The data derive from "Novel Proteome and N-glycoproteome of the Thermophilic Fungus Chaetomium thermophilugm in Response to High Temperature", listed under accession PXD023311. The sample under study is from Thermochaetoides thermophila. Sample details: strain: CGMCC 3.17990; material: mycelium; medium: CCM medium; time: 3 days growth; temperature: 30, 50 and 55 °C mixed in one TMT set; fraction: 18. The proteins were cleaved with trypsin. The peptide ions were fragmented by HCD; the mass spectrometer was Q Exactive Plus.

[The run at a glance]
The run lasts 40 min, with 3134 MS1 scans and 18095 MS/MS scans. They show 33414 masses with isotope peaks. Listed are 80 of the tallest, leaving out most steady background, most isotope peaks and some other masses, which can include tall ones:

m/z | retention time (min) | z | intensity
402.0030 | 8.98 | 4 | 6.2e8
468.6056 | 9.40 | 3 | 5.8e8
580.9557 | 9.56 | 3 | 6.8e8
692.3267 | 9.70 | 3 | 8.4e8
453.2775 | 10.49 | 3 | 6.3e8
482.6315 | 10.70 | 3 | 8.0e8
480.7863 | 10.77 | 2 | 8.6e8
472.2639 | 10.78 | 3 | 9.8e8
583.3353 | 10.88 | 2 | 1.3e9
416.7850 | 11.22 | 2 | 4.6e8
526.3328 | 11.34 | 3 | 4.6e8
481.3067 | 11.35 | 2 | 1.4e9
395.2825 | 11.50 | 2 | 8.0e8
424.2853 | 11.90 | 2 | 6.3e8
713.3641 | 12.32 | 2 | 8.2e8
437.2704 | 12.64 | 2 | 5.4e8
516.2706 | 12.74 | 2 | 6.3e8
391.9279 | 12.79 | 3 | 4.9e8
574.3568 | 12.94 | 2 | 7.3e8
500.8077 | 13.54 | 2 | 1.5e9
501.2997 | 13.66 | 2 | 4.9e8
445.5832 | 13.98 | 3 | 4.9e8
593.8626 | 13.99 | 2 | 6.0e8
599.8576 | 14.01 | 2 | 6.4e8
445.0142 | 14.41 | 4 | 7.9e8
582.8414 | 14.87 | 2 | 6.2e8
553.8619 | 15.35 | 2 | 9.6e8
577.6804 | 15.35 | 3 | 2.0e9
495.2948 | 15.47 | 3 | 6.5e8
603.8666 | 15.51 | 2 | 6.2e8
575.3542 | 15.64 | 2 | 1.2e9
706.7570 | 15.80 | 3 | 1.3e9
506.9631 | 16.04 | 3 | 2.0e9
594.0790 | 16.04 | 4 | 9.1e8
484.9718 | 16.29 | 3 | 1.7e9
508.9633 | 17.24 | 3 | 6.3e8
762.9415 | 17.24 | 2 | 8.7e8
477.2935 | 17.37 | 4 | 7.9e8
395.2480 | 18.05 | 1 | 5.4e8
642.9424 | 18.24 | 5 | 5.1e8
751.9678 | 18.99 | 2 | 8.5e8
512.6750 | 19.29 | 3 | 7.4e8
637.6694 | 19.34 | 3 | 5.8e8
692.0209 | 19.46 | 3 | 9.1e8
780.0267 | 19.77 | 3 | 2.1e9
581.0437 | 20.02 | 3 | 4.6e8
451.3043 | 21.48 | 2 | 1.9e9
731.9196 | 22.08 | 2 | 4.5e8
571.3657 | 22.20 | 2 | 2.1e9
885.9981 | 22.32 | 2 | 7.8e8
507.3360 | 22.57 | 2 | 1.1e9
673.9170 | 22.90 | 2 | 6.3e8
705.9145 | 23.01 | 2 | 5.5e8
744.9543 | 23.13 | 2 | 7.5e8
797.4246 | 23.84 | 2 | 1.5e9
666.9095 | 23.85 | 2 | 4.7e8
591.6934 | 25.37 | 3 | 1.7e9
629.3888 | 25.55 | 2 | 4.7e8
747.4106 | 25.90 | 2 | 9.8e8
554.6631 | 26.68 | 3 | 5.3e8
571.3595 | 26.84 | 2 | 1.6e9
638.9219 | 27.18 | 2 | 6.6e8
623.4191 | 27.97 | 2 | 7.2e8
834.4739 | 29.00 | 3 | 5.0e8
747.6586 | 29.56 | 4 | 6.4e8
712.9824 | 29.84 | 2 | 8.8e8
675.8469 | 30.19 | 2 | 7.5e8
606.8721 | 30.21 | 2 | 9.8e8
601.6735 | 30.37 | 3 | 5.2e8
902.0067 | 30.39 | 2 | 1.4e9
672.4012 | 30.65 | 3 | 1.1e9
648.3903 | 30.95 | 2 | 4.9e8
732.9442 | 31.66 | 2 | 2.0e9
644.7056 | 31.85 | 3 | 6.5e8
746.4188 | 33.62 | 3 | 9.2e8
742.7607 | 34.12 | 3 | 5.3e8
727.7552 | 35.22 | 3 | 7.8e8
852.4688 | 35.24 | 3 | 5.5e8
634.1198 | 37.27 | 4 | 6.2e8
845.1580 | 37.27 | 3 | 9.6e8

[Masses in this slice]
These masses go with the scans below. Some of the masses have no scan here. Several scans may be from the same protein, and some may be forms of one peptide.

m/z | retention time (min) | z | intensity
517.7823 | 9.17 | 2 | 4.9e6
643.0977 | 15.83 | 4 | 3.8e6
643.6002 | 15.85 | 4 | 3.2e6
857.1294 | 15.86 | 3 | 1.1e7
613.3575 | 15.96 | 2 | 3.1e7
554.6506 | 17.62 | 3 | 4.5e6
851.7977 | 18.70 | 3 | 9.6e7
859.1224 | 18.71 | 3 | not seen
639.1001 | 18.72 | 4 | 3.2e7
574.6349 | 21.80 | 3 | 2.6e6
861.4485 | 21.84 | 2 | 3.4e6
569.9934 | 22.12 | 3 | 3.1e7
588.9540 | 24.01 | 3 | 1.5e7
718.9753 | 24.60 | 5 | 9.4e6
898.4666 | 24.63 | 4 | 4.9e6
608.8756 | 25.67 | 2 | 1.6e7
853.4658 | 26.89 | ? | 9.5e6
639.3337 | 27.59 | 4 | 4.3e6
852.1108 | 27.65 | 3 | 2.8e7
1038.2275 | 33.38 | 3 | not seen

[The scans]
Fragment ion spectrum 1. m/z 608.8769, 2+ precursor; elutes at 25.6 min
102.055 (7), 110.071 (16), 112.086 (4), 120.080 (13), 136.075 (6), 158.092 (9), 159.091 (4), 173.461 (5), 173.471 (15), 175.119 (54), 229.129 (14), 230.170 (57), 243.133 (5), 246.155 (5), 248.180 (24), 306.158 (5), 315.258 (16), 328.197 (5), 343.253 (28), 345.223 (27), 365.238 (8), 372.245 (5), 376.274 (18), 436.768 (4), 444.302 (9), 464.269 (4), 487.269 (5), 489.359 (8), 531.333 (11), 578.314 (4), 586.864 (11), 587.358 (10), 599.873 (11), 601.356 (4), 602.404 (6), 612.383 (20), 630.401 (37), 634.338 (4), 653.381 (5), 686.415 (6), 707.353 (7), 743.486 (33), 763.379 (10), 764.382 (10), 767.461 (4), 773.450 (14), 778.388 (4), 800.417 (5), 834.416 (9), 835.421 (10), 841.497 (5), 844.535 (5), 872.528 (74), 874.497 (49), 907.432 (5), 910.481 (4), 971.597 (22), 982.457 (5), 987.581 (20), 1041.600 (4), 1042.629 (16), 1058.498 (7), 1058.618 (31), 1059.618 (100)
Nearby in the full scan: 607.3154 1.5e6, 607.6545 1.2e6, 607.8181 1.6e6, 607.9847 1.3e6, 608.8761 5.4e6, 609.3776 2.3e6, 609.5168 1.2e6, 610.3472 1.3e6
Interpretation: [TMT6plex]-LTSVLEVAR, confident, 99%
Ion assignments: 175.119 [y1], 246.155 [y2], 345.223 [y3], 686.415 [y6], 773.450 [y7], 874.497 [y8], 343.253 [b1], 444.302 [b2], 531.333 [b3], 630.401 [b4], 743.486 [b5], 872.528 [b6], 971.597 [b7], 1042.629 [b8], 158.092 [y1-NH3], 229.129 [y2-NH3], 328.197 [y3-NH3], 315.258 [a1], 602.404 [a4], 844.535 [a6], 599.873 [p-H2O 2+], 243.133 [internal-LE], 102.055 [E immonium], 112.086 [R-NH3 immonium], 230.170 [whole tag]

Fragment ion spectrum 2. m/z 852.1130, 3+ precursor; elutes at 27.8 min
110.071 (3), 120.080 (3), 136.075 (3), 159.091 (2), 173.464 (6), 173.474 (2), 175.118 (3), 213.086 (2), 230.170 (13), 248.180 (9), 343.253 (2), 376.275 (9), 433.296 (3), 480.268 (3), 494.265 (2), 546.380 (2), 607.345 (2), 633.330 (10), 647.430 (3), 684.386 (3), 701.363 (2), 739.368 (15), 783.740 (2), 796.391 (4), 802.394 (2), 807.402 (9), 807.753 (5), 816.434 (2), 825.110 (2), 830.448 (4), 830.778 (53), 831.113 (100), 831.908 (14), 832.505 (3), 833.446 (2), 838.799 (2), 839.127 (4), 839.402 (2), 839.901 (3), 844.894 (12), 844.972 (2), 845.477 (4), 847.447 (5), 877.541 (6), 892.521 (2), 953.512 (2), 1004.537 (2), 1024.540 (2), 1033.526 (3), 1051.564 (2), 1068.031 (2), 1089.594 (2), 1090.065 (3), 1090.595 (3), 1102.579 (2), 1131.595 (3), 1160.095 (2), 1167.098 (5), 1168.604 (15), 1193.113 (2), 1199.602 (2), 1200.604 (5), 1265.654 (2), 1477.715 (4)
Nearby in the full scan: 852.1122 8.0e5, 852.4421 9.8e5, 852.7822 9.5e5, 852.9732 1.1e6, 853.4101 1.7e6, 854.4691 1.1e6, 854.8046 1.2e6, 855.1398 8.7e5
Interpretation: [TMT6plex]-M[Oxidation]LC[Carbamidomethyl]SEWSGIRPDMVTLGK[TMT6plex], fairly confident, 90%
Ion assignments: 376.275 [y1], 433.296 [y2], 546.380 [y3], 647.430 [y4], 877.541 [y6], 844.972 [y13 2+], 839.402 [b12 2+], 802.394 [b5-CH4SO], 830.778 [p-CH4SO 3+], 159.091 [W immonium], 230.170 [whole tag], 831.113 [p-CH4SO 3+ isotope], 839.901 [b12 2+ isotope], 845.477 [y13 2+ isotope]

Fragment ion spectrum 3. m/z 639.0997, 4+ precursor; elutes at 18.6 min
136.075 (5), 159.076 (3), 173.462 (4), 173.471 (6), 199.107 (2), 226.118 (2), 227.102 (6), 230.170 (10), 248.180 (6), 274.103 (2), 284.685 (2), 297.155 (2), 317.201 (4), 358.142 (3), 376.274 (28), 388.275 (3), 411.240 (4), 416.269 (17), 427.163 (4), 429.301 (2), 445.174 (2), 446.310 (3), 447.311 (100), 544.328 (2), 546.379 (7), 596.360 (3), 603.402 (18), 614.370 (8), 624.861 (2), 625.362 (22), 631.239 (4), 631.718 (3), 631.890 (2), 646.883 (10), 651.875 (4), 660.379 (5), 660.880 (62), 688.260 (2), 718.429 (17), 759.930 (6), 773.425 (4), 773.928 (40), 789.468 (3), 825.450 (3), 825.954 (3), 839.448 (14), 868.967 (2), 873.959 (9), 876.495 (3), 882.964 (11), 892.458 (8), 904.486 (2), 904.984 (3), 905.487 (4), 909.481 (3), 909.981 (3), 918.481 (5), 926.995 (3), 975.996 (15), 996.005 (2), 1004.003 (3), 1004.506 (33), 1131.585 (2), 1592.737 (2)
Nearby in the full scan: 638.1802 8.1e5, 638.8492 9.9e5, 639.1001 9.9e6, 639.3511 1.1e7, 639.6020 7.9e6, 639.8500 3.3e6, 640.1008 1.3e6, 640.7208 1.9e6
Interpretation: [TMT6plex]-SVPTYDK[TMT6plex]APEMSADGVAK[TMT6plex], confident, 99%
Ion assignments: 376.274 [y1], 447.311 [y2], 546.379 [y3], 603.402 [y4], 718.429 [y5], 789.468 [y6], 876.495 [y7], 317.201 [b1], 416.269 [b2], 614.370 [b4], 892.458 [b6], 625.362 [b7 2+], 660.880 [b8 2+], 773.928 [b10 2+], 839.448 [b11 2+], 882.964 [b12 2+], 918.481 [b13 2+], 975.996 [b14 2+], 1004.506 [b15 2+], 429.301 [y2-H2O], 596.360 [b4-H2O], 651.875 [b8-H2O 2+], 873.959 [b12-H2O 2+], 909.481 [b13-H2O 2+], 388.275 [a2], 159.076 [internal-SA], 199.107 [internal-PT], 227.102 [internal-PE], 274.103 [internal-SAD], 358.142 [internal-PEM], 445.174 [internal-PEMS], 544.328 [internal-DK[TMT6plex]A], 631.239 [internal-PEMSAD], 905.487 [internal-PTYDK[TMT6plex]A], 136.075 [Y immonium], 230.170 [whole tag], 909.981 [b13-H2O 2+ isotope]

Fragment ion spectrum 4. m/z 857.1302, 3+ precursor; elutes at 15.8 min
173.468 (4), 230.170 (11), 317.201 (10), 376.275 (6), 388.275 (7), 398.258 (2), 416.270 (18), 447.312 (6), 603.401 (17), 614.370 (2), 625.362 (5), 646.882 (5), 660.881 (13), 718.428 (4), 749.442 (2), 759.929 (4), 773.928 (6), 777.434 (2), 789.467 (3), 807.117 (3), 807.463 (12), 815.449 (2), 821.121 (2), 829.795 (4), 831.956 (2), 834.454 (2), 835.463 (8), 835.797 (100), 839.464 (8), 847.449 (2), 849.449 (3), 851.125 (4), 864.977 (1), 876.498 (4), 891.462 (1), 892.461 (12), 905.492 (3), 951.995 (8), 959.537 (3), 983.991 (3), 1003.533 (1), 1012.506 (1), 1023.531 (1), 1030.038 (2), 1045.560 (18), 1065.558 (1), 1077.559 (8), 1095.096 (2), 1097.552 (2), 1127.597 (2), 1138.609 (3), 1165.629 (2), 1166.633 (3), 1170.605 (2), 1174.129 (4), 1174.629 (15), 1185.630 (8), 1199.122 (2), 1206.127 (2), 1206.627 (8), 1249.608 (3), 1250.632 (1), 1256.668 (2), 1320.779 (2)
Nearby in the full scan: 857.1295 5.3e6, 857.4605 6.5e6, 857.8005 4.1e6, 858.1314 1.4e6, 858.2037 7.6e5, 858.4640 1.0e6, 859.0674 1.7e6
Compared with scan 3, this peptide measures about 16.00 Da heavier. Shared peaks include scan 3's b8 2+, b10 2+, y1, y2, y4, y5, y6 and y7. Shifted by that mass, divided by the ion's charge: scan 3's b11 2+ to 847.449, b14 2+ to 983.991, b15 2+ to 1012.506.
Interpretation: [TMT6plex]-SVPTYDK[TMT6plex]APEM[Oxidation]SADGVAK[TMT6plex], confident, 99%
Ion assignments: 376.275 [y1], 447.312 [y2], 603.401 [y4], 718.428 [y5], 789.467 [y6], 876.498 [y7], 1023.531 [y8], 839.464 [y12 2+], 1077.559 [y16 2+], 317.201 [b1], 416.270 [b2], 614.370 [b4], 777.434 [b5], 892.461 [b6], 625.362 [b7 2+], 660.881 [b8 2+], 773.928 [b10 2+], 847.449 [b11 2+], 983.991 [b14 2+], 1012.506 [b15 2+], 1097.552 [b17 2+], 959.537 [y8-CH4SO], 1185.630 [y10-CH4SO], 1256.668 [y11-CH4SO], 807.463 [y12-CH4SO 2+], 1045.560 [y16-CH4SO 2+], 398.258 [b2-H2O], 388.275 [a2], 749.442 [a5], 835.797 [p-CH4SO 3+], 851.125 [p-H2O 3+], 834.454 [internal-PTYDK[TMT6plex]], 905.492 [internal-PTYDK[TMT6plex]A], 230.170 [whole tag]

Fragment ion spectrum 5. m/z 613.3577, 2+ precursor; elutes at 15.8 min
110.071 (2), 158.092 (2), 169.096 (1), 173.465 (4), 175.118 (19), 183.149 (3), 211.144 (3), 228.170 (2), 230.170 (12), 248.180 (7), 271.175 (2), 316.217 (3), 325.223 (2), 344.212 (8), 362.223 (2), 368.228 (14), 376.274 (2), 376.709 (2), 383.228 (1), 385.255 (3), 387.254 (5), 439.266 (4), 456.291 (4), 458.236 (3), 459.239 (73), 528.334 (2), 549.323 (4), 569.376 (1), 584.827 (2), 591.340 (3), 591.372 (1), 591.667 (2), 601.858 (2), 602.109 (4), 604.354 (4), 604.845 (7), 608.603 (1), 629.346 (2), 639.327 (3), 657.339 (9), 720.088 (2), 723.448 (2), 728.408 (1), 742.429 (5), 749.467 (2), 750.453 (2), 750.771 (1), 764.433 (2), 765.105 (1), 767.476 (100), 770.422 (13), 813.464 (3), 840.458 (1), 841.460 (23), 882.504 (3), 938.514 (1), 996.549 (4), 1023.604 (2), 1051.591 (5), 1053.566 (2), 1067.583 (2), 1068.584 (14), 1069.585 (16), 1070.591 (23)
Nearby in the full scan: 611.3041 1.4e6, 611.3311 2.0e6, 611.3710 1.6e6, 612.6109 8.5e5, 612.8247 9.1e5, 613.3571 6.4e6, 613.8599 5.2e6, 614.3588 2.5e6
Interpretation: [TMT6plex]-NDPTIAPLR, confident, 99%
Ion assignments: 175.118 [y1], 385.255 [y3], 456.291 [y4], 569.376 [y5], 767.476 [y7], 882.504 [y8], 344.212 [b1], 459.239 [b2], 657.339 [b4], 770.422 [b5], 841.460 [b6], 938.514 [b7], 1051.591 [b8], 158.092 [y1-NH3], 271.175 [y2-NH3], 368.228 [y3-NH3], 439.266 [y4-NH3], 749.467 [y7-H2O], 750.453 [y7-NH3], 639.327 [b4-H2O], 316.217 [a1], 629.346 [a4], 742.429 [a5], 813.464 [a6], 1023.604 [a8], 604.354 [p-H2O 2+], 604.845 [p-NH3 2+], 169.096 [internal-AP], 183.149 [internal-PL-CO], 211.144 [internal-PL], 383.228 [internal-PTIA], 230.170 [whole tag]

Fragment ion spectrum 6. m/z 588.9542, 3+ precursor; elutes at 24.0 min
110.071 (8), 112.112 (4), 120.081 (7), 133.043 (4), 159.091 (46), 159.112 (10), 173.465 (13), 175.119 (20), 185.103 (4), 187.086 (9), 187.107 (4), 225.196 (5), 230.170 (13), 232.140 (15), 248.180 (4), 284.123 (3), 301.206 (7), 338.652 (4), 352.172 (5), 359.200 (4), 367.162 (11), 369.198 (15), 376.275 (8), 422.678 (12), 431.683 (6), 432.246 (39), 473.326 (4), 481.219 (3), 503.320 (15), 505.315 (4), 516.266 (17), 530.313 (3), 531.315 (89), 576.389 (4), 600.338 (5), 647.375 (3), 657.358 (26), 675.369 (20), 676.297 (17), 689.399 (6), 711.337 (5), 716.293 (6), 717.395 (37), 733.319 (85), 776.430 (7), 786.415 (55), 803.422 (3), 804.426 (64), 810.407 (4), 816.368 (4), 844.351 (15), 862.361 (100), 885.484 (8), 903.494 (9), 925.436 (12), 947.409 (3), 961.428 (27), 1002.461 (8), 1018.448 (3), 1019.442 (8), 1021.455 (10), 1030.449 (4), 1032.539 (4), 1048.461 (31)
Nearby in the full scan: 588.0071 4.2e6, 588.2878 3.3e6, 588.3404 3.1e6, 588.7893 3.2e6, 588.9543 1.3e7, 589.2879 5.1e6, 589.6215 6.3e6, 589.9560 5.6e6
Interpretation: [TMT6plex]-AMVWSVEGC[Carbamidomethyl]FHGR, confident, 99%
Ion assignments: 175.119 [y1], 232.140 [y2], 369.198 [y3], 185.103 [y3 2+], 516.266 [y4], 676.297 [y5], 338.652 [y5 2+], 733.319 [y6], 367.162 [y6 2+], 862.361 [y7], 431.683 [y7 2+], 961.428 [y8], 481.219 [y8 2+], 1048.461 [y9], 301.206 [b1], 432.246 [b2], 531.315 [b3], 717.395 [b4], 804.426 [b5], 903.494 [b6], 1032.539 [b7], 352.172 [y3-NH3], 716.293 [y6-NH3], 844.351 [y7-H2O], 422.678 [y7-H2O 2+], 1030.449 [y9-H2O], 786.415 [b5-H2O], 885.484 [b6-H2O], 503.320 [a3], 689.399 [a4], 776.430 [a5], 159.112 [internal-SV-CO], 187.107 [internal-SV], 110.071 [H immonium], 120.081 [F immonium], 133.043 [C(cam) immonium], 159.091 [W immonium], 230.170 [whole tag]

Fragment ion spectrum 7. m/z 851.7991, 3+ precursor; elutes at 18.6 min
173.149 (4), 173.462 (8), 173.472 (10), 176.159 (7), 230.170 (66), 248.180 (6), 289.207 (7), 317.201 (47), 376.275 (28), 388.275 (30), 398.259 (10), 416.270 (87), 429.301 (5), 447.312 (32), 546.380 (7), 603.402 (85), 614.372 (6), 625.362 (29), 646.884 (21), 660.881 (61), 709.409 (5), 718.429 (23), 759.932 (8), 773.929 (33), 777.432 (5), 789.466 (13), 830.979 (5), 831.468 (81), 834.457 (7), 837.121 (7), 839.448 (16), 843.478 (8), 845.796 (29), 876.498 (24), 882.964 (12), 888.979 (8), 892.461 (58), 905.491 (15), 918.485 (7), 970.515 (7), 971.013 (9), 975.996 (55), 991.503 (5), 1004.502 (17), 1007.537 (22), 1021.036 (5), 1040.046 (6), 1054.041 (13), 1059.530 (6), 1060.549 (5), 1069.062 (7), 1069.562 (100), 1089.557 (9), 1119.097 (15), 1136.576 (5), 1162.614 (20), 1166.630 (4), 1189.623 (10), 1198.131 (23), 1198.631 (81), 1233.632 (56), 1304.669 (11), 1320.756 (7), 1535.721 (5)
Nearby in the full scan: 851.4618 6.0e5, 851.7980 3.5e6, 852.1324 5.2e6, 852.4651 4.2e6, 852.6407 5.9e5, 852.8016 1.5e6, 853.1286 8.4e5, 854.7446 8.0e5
Same neutral mass as scan 3, at another charge and at about the same time. Recurring here: that scan's b15 2+, y1, y2, y3, y4, y5, y6 and y7.
Interpretation: [TMT6plex]-SVPTYDK[TMT6plex]APEMSADGVAK[TMT6plex], confident, 99%
Ion assignments: 376.275 [y1], 447.312 [y2], 546.380 [y3], 603.402 [y4], 718.429 [y5], 789.466 [y6], 876.498 [y7], 1007.537 [y8], 1136.576 [y9], 1233.632 [y10], 1304.669 [y11], 831.468 [y12 2+], 888.979 [y13 2+], 970.515 [y14 2+], 1021.036 [y15 2+], 1069.562 [y16 2+], 1119.097 [y17 2+], 317.201 [b1], 416.270 [b2], 614.372 [b4], 777.432 [b5], 892.461 [b6], 625.362 [b7 2+], 1320.756 [b8], 660.881 [b8 2+], 709.409 [b9 2+], 773.929 [b10 2+], 839.448 [b11 2+], 882.964 [b12 2+], 918.485 [b13 2+], 975.996 [b14 2+], 1004.502 [b15 2+], 1054.041 [b16 2+], 1089.557 [b17 2+], 429.301 [y2-H2O], 1060.549 [y16-H2O 2+], 398.259 [b2-H2O], 289.207 [a1], 388.275 [a2], 845.796 [p-H2O 3+], 834.457 [internal-PTYDK[TMT6plex]], 905.491 [internal-PTYDK[TMT6plex]A], 230.170 [whole tag], 971.013 [y14 2+ isotope]

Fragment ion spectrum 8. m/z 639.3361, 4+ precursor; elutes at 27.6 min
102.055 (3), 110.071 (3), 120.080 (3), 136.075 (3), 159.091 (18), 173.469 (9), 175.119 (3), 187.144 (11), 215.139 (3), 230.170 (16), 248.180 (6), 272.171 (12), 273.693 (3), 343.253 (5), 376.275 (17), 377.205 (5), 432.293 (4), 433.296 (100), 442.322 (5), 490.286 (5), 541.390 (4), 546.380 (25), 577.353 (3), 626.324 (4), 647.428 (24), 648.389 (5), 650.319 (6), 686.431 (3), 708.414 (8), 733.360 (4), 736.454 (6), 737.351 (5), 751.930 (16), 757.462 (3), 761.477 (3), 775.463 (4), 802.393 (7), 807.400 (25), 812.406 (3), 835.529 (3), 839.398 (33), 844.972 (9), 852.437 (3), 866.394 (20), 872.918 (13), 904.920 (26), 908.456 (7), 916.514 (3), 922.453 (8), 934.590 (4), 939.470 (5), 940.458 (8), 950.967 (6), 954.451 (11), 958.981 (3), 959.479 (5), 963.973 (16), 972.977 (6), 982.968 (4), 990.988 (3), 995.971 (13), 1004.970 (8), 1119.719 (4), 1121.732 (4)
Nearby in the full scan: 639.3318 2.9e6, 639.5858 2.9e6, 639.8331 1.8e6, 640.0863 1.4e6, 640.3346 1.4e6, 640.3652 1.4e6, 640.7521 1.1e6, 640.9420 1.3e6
The same neutral mass as scan 2, in a different charge state and at about the same time. Recurring here: scan 2's b12 2+, y1, y2, y3, y4 and y13 2+.
Interpretation: [TMT6plex]-M[Oxidation]LC[Carbamidomethyl]SEWSGIRPDMVTLGK[TMT6plex], confident, 99%
Ion assignments: 376.275 [y1], 433.296 [y2], 546.380 [y3], 273.693 [y3 2+], 647.428 [y4], 708.414 [y11 2+], 751.930 [y12 2+], 844.972 [y13 2+], 377.205 [b1], 490.286 [b2], 650.319 [b3], 737.351 [b4], 866.394 [b5], 733.360 [b10 2+], 839.398 [b12 2+], 904.920 [b13 2+], 954.451 [b14 2+], 1004.970 [b15 2+], 802.393 [b5-CH4SO], 995.971 [b15-H2O 2+], 187.144 [internal-TL-CO], 215.139 [internal-TL], 102.055 [E immonium], 159.091 [W immonium], 230.170 [whole tag]

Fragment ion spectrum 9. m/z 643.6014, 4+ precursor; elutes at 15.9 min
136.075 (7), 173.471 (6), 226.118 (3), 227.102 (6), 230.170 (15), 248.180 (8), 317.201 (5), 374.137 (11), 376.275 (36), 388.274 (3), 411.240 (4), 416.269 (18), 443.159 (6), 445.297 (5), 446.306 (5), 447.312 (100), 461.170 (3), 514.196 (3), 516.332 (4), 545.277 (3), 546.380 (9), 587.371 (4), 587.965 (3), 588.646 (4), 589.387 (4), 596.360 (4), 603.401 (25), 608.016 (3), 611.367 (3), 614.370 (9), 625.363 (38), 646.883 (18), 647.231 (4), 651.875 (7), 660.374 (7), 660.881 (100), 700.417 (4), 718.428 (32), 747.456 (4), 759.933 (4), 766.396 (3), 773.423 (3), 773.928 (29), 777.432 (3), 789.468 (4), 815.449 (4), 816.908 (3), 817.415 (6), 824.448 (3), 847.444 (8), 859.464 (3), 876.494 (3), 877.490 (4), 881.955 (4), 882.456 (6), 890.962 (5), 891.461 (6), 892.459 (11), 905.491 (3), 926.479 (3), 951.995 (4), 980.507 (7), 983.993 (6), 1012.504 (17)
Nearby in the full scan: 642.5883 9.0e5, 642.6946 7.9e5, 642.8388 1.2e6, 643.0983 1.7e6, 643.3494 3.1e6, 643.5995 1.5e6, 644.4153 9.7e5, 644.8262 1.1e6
Interpretation: [TMT6plex]-SVPTYDK[TMT6plex]APEM[Oxidation]SADGVAK[TMT6plex] as its M+2 isotope, confident, 99%
Ion assignments: 376.275 [y1], 447.312 [y2], 546.380 [y3], 603.401 [y4], 718.428 [y5], 789.468 [y6], 876.494 [y7], 317.201 [b1], 416.269 [b2], 614.370 [b4], 777.432 [b5], 892.459 [b6], 625.363 [b7 2+], 660.881 [b8 2+], 773.928 [b10 2+], 847.444 [b11 2+], 890.962 [b12 2+], 926.479 [b13 2+], 983.993 [b14 2+], 1012.504 [b15 2+], 700.417 [y5-H2O], 859.464 [y7-NH3], 596.360 [b4-H2O], 651.875 [b8-H2O 2+], 881.955 [b12-H2O 2+], 882.456 [b12-NH3 2+], 388.274 [a2], 227.102 [internal-PE], 374.137 [internal-PEM[Oxidation]], 461.170 [internal-PEM[Oxidation]S], 647.231 [internal-PEM[Oxidation]SAD], 905.491 [internal-PTYDK[TMT6plex]A], 136.075 [Y immonium], 230.170 [whole tag], 877.490 [y7 isotope], 891.461 [b12 2+ isotope]

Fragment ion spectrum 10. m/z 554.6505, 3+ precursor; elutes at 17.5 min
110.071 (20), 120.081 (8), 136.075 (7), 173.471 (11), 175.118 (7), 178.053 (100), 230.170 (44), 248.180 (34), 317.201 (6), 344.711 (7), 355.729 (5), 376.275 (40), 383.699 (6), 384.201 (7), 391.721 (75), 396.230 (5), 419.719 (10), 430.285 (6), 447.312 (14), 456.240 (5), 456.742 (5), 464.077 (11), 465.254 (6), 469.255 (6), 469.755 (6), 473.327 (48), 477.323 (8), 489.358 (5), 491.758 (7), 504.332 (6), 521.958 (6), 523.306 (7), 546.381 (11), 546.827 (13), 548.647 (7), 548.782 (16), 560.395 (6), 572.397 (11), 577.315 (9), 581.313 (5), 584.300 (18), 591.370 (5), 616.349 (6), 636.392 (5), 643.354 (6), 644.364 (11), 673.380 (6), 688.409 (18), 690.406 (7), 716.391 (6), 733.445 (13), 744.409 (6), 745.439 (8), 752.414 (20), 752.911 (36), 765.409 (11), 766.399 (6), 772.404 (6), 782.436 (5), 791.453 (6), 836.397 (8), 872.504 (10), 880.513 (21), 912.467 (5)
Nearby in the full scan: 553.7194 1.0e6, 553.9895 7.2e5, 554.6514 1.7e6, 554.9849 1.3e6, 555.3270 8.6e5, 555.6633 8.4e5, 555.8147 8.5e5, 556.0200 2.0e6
Interpretation: [TMT6plex]-SPRPDFPYPK[TMT6plex], confident, 99%
Ion assignments: 376.275 [y1], 473.327 [y2], 636.392 [y3], 733.445 [y4], 880.513 [y5], 673.380 [y9 2+], 317.201 [b1], 782.436 [b5], 391.721 [b5 2+], 465.254 [b6 2+], 765.409 [b5-NH3], 912.467 [b6-NH3], 456.742 [b6-NH3 2+], 548.647 [p-H2O 3+], 120.081 [F immonium], 136.075 [Y immonium], 230.170 [whole tag]

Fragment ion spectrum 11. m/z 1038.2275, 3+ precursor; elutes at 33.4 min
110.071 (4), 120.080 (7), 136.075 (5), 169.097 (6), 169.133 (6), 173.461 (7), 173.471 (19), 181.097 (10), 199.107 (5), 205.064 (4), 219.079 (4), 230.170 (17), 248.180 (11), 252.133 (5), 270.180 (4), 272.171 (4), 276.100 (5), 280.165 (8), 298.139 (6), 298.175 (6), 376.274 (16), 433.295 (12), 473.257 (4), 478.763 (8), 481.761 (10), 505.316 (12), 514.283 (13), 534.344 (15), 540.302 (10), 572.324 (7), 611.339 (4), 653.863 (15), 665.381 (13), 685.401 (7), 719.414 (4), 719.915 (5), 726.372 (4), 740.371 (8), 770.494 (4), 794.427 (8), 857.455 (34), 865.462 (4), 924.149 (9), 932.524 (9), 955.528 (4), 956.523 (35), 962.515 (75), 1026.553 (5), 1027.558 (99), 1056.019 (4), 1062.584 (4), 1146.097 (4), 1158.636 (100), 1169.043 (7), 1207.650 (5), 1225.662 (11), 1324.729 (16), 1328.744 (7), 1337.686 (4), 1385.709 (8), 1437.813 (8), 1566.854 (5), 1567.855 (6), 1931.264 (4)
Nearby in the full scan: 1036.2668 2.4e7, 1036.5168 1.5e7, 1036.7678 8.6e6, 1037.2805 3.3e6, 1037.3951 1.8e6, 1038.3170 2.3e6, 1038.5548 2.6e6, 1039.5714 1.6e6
Interpretation: [TMT6plex]-EGGVLGDVAPTVLEAM[Oxidation]GLPVPAEMTGK[TMT6plex], confident, 99%
Ion assignments: 376.274 [y1], 433.295 [y2], 534.344 [y3], 665.381 [y4], 794.427 [y5], 865.462 [y6], 962.515 [y7], 481.761 [y7 2+], 1158.636 [y9], 1328.744 [y11], 473.257 [b3], 572.324 [b4], 685.401 [b5], 857.455 [b7], 956.523 [b8], 1027.558 [b9], 1225.662 [b11], 1324.729 [b12], 1437.813 [b13], 1566.854 [b14], 1207.650 [b11-H2O], 169.097 [internal-AP], 181.097 [internal-PT-H2O], 199.107 [internal-PT], 205.064 [internal-M[Oxidation]G], 219.079 [internal-AM[Oxidation]], 270.180 [internal-GVL], 276.100 [internal-AM[Oxidation]G], 280.165 [internal-PTV-H2O], 298.139 [internal-PAE], 298.175 [internal-PTV], 540.302 [internal-PTVLE], 611.339 [internal-PTVLEA], 230.170 [whole tag], 1567.855 [b14 isotope]

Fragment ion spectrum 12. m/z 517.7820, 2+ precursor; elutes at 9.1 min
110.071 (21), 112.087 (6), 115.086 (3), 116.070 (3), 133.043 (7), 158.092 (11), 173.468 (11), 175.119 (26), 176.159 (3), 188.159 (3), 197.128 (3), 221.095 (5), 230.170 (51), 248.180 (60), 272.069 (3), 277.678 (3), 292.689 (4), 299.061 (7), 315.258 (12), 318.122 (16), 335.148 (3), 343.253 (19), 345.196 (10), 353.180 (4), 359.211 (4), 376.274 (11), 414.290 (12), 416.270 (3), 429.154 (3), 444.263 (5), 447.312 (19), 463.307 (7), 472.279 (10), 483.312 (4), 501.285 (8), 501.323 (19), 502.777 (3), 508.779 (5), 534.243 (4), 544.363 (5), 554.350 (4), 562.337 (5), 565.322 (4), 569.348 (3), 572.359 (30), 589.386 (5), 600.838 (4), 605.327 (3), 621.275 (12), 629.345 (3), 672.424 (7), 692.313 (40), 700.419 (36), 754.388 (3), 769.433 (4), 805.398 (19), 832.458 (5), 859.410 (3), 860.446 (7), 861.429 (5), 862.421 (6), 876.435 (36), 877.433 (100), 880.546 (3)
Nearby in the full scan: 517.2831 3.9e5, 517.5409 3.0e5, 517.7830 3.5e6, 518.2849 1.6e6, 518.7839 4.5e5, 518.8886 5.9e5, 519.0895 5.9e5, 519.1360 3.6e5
Interpretation: [TMT6plex]-LASAQC[Carbamidomethyl]R, confident, 99%
Ion assignments: 175.119 [y1], 335.148 [y2], 534.243 [y4], 621.275 [y5], 692.313 [y6], 343.253 [b1], 414.290 [b2], 501.323 [b3], 572.359 [b4], 700.419 [b5], 860.446 [b6], 158.092 [y1-NH3], 318.122 [y2-NH3], 483.312 [b3-H2O], 554.350 [b4-H2O], 315.258 [a1], 544.363 [a4], 672.424 [a5], 832.458 [a6], 508.779 [p-H2O 2+], 112.087 [R-NH3 immonium], 133.043 [C(cam) immonium], 230.170 [whole tag]

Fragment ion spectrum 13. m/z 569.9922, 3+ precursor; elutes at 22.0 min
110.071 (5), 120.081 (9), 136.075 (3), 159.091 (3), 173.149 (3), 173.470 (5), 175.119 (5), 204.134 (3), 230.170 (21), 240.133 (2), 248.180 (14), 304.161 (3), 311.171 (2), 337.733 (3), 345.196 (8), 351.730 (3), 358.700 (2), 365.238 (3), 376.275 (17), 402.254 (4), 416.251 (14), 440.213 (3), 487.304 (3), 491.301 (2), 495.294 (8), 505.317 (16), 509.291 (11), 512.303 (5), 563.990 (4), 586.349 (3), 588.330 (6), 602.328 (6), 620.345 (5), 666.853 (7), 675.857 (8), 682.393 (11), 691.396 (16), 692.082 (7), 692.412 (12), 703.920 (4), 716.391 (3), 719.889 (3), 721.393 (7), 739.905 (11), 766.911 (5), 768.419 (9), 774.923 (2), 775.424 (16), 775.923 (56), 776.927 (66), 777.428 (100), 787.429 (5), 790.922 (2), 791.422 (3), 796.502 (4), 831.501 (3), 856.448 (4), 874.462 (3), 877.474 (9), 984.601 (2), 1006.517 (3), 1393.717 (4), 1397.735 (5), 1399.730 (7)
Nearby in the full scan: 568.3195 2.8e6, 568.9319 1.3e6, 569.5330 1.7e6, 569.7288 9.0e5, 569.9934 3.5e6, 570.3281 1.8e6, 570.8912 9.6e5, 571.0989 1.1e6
Interpretation: [TMT6plex]-DK[TMT6plex]EWWEK[TMT6plex], confident, 99%
Ion assignments: 376.275 [y1], 505.317 [y2], 691.396 [y3], 877.474 [y4], 1006.517 [y5], 682.393 [y6 2+], 345.196 [b1], 351.730 [b2 2+], 831.501 [b3], 416.251 [b3 2+], 509.291 [b4 2+], 602.328 [b5 2+], 666.853 [b6 2+], 487.304 [y2-H2O], 563.990 [p-H2O 3+], 159.091 [W immonium], 230.170 [whole tag]

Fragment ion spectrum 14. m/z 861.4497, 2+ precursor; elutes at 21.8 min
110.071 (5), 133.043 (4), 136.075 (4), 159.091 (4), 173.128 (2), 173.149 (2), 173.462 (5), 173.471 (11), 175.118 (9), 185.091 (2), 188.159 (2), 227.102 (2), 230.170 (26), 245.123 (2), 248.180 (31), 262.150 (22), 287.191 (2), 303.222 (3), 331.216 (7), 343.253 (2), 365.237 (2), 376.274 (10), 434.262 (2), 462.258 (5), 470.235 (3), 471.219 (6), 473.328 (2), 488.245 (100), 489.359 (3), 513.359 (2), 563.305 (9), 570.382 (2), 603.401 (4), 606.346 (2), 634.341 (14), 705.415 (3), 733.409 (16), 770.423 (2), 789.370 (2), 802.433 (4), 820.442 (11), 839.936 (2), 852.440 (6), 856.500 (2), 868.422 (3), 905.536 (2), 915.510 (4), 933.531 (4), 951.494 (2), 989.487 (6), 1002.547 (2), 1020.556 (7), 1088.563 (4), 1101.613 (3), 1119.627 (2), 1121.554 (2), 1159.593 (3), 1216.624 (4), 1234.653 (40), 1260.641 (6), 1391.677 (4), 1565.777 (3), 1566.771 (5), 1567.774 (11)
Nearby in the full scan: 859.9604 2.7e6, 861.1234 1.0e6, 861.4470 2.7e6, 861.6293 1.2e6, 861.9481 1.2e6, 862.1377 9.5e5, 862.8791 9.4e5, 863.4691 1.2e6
Interpretation: [TMT6plex]-TMTAVSLSVDPESR, confident, 99%
Ion assignments: 175.118 [y1], 262.150 [y2], 488.245 [y4], 789.370 [y7], 989.487 [y9], 1088.563 [y10], 1159.593 [y11], 1260.641 [y12], 1391.677 [y13], 331.216 [b1], 462.258 [b2], 563.305 [b3], 634.341 [b4], 733.409 [b5], 820.442 [b6], 933.531 [b7], 1020.556 [b8], 1119.627 [b9], 1234.653 [b10], 245.123 [y2-NH3], 470.235 [y4-H2O], 471.219 [y4-NH3], 802.433 [b6-H2O], 915.510 [b7-H2O], 1002.547 [b8-H2O], 1101.613 [b9-H2O], 303.222 [a1], 434.262 [a2], 606.346 [a4], 705.415 [a5], 905.536 [a7], 852.440 [p-H2O 2+], 227.102 [internal-PE], 230.170 [whole tag]

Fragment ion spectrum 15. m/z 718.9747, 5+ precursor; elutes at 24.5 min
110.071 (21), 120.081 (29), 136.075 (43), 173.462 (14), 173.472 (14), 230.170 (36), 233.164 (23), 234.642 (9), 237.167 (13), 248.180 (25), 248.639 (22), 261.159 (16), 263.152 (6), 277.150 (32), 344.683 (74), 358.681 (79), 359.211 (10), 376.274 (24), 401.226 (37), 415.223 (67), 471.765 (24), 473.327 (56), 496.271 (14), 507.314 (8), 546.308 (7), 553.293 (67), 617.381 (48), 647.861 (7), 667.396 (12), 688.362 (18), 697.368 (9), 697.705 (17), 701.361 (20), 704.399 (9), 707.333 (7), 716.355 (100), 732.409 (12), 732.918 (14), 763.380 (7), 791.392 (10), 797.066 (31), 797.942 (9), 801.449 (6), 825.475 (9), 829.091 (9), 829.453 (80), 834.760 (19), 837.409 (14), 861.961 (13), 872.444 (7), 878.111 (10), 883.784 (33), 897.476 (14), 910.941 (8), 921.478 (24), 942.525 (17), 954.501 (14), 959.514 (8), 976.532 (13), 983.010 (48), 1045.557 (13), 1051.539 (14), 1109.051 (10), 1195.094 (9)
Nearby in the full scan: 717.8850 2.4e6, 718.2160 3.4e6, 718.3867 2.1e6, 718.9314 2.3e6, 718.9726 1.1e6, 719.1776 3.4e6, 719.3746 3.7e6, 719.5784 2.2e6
Interpretation: [TMT6plex]-EHGYILFITADHGNAEEMK[TMT6plex]FPDGSPK[TMT6plex], confident, 99%
Ion assignments: 376.274 [y1], 473.327 [y2], 237.167 [y2 2+], 617.381 [y4], 732.409 [y5], 976.532 [y7], 667.396 [y8 2+], 732.918 [y9 2+], 861.961 [y11 2+], 897.476 [y12 2+], 954.501 [y13 2+], 983.010 [y14 2+], 1051.539 [y15 2+], 701.361 [y15 3+], 1109.051 [y16 2+], 763.380 [y17 3+], 1195.094 [y18 2+], 797.066 [y18 3+], 834.760 [y19 3+], 883.784 [y20 3+], 359.211 [b1], 496.271 [b2], 248.639 [b2 2+], 553.293 [b3], 277.150 [b3 2+], 716.355 [b4], 358.681 [b4 2+], 415.223 [b5 2+], 942.525 [b6], 471.765 [b6 2+], 872.444 [b19 3+], 921.478 [b20 3+], 688.362 [a4], 233.164 [internal-LF-CO], 261.159 [internal-LF], 110.071 [H immonium], 120.081 [F immonium], 136.075 [Y immonium], 230.170 [whole tag]

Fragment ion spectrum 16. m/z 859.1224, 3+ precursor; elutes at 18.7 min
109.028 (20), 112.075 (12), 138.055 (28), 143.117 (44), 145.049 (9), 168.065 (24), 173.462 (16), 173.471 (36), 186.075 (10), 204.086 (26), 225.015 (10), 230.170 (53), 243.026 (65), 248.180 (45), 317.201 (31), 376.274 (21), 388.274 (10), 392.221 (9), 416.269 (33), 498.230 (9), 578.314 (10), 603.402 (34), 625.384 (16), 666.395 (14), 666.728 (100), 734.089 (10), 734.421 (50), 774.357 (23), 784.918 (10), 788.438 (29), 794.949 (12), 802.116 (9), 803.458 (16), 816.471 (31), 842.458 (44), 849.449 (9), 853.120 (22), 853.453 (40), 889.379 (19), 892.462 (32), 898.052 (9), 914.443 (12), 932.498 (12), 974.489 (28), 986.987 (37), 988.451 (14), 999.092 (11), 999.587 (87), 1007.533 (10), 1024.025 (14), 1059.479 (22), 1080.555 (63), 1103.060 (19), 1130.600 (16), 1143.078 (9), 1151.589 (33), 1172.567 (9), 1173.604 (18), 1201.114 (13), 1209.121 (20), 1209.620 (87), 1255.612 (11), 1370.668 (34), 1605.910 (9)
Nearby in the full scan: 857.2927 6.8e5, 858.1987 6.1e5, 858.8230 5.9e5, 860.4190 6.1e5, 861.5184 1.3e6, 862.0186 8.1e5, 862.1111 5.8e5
Interpretation: [TMT6plex]-SVPTYDK[TMT6plex]APEMSADGVAK[TMT6plex] with a sodium ion in place of a proton (+21.982 Da) (unlocalised), tentative, 40%
Ion assignments: 376.274 [y1], 603.402 [y4], 1007.533 [y8], 1255.612 [y10], 842.458 [y12 2+], 1080.555 [y16 2+], 317.201 [b1], 416.269 [b2], 892.462 [b6], 784.918 [b10 2+], 986.987 [b14 2+], 388.274 [a2], 853.120 [p-H2O 3+], 853.453 [p-NH3 3+], 230.170 [whole tag]

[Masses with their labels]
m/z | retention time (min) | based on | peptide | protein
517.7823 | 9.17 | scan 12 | [TMT6plex]-LASAQC[Carbamidomethyl]R | NAD-dependent epimerase/dehydratase domain-containing protein (G0SBA6)
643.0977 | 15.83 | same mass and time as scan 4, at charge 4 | [TMT6plex]-SVPTYDK[TMT6plex]APEM[Oxidation]SADGVAK[TMT6plex] | 2,3-bisphosphoglycerate-independent phosphoglycerate mutase (G0S293)
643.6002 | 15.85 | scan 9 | [TMT6plex]-SVPTYDK[TMT6plex]APEM[Oxidation]SADGVAK[TMT6plex] as its M+2 isotope | 2,3-bisphosphoglycerate-independent phosphoglycerate mutase (G0S293)
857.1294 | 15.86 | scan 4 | [TMT6plex]-SVPTYDK[TMT6plex]APEM[Oxidation]SADGVAK[TMT6plex] | 2,3-bisphosphoglycerate-independent phosphoglycerate mutase (G0S293)
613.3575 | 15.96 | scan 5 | [TMT6plex]-NDPTIAPLR | Fatty acid synthase subunit alpha (G0S866)
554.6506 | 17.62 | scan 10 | [TMT6plex]-SPRPDFPYPK[TMT6plex] | 2,3-bisphosphoglycerate-independent phosphoglycerate mutase (G0S293)
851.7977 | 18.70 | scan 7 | [TMT6plex]-SVPTYDK[TMT6plex]APEMSADGVAK[TMT6plex] | 2,3-bisphosphoglycerate-independent phosphoglycerate mutase (G0S293)
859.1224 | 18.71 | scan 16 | [TMT6plex]-SVPTYDK[TMT6plex]APEMSADGVAK[TMT6plex] plus a sodium ion in place of a proton (+21.982 Da), site not determined (only a guess) | 2,3-bisphosphoglycerate-independent phosphoglycerate mutase (G0S293), if the peptide is right
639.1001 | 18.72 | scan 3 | [TMT6plex]-SVPTYDK[TMT6plex]APEMSADGVAK[TMT6plex] | 2,3-bisphosphoglycerate-independent phosphoglycerate mutase (G0S293)
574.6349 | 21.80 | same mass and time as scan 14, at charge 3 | [TMT6plex]-TMTAVSLSVDPESR | Ornithine aminotransferase (G0SFI4)
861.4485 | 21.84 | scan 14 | [TMT6plex]-TMTAVSLSVDPESR | Ornithine aminotransferase (G0SFI4)
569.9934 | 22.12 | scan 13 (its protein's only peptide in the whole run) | [TMT6plex]-DK[TMT6plex]EWWEK[TMT6plex] | Translocation protein (Sec66)-like protein (G0S0B5) (rests on one peptide)
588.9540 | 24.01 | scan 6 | [TMT6plex]-AMVWSVEGC[Carbamidomethyl]FHGR | Ornithine aminotransferase (G0SFI4)
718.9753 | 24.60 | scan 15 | [TMT6plex]-EHGYILFITADHGNAEEMK[TMT6plex]FPDGSPK[TMT6plex] | 2,3-bisphosphoglycerate-independent phosphoglycerate mutase (G0S293)
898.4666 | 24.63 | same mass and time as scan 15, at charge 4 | [TMT6plex]-EHGYILFITADHGNAEEMK[TMT6plex]FPDGSPK[TMT6plex] | 2,3-bisphosphoglycerate-independent phosphoglycerate mutase (G0S293)
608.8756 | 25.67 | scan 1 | [TMT6plex]-LTSVLEVAR | NAD-dependent epimerase/dehydratase domain-containing protein (G0SBA6)
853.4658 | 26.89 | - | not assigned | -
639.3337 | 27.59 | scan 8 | [TMT6plex]-M[Oxidation]LC[Carbamidomethyl]SEWSGIRPDMVTLGK[TMT6plex] | Ornithine aminotransferase (G0SFI4)
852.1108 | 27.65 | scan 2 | [TMT6plex]-M[Oxidation]LC[Carbamidomethyl]SEWSGIRPDMVTLGK[TMT6plex] | Ornithine aminotransferase (G0SFI4)
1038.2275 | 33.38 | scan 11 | [TMT6plex]-EGGVLGDVAPTVLEAM[Oxidation]GLPVPAEMTGK[TMT6plex] | 2,3-bisphosphoglycerate-independent phosphoglycerate mutase (G0S293)

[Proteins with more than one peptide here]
- Scans 1 and 12: 2 peptides of NAD-dependent epimerase/dehydratase domain-containing protein (CTHT_0049530, G0SBA6, Chaetomium thermophilum). These scans cover residues 209-215 and 292-300 of its 377 residues.
- Scans 2, 6, 8 and 14: 3 peptides of Ornithine aminotransferase (CTHT_0070940, G0SFI4, Chaetomium thermophilum). These scans cover residues 155-181 and 272-289 of its 447 residues.
- Scans 3, 4, 7, 9, 10, 11 and 15: 4 peptides of 2,3-bisphosphoglycerate-independent phosphoglycerate mutase (CTHT_0016420, G0S293, Chaetomium thermophilum). These scans cover residues 279-288, 368-385, 438-463 and 487-513 of its 519 residues. Scan 16 may belong here too.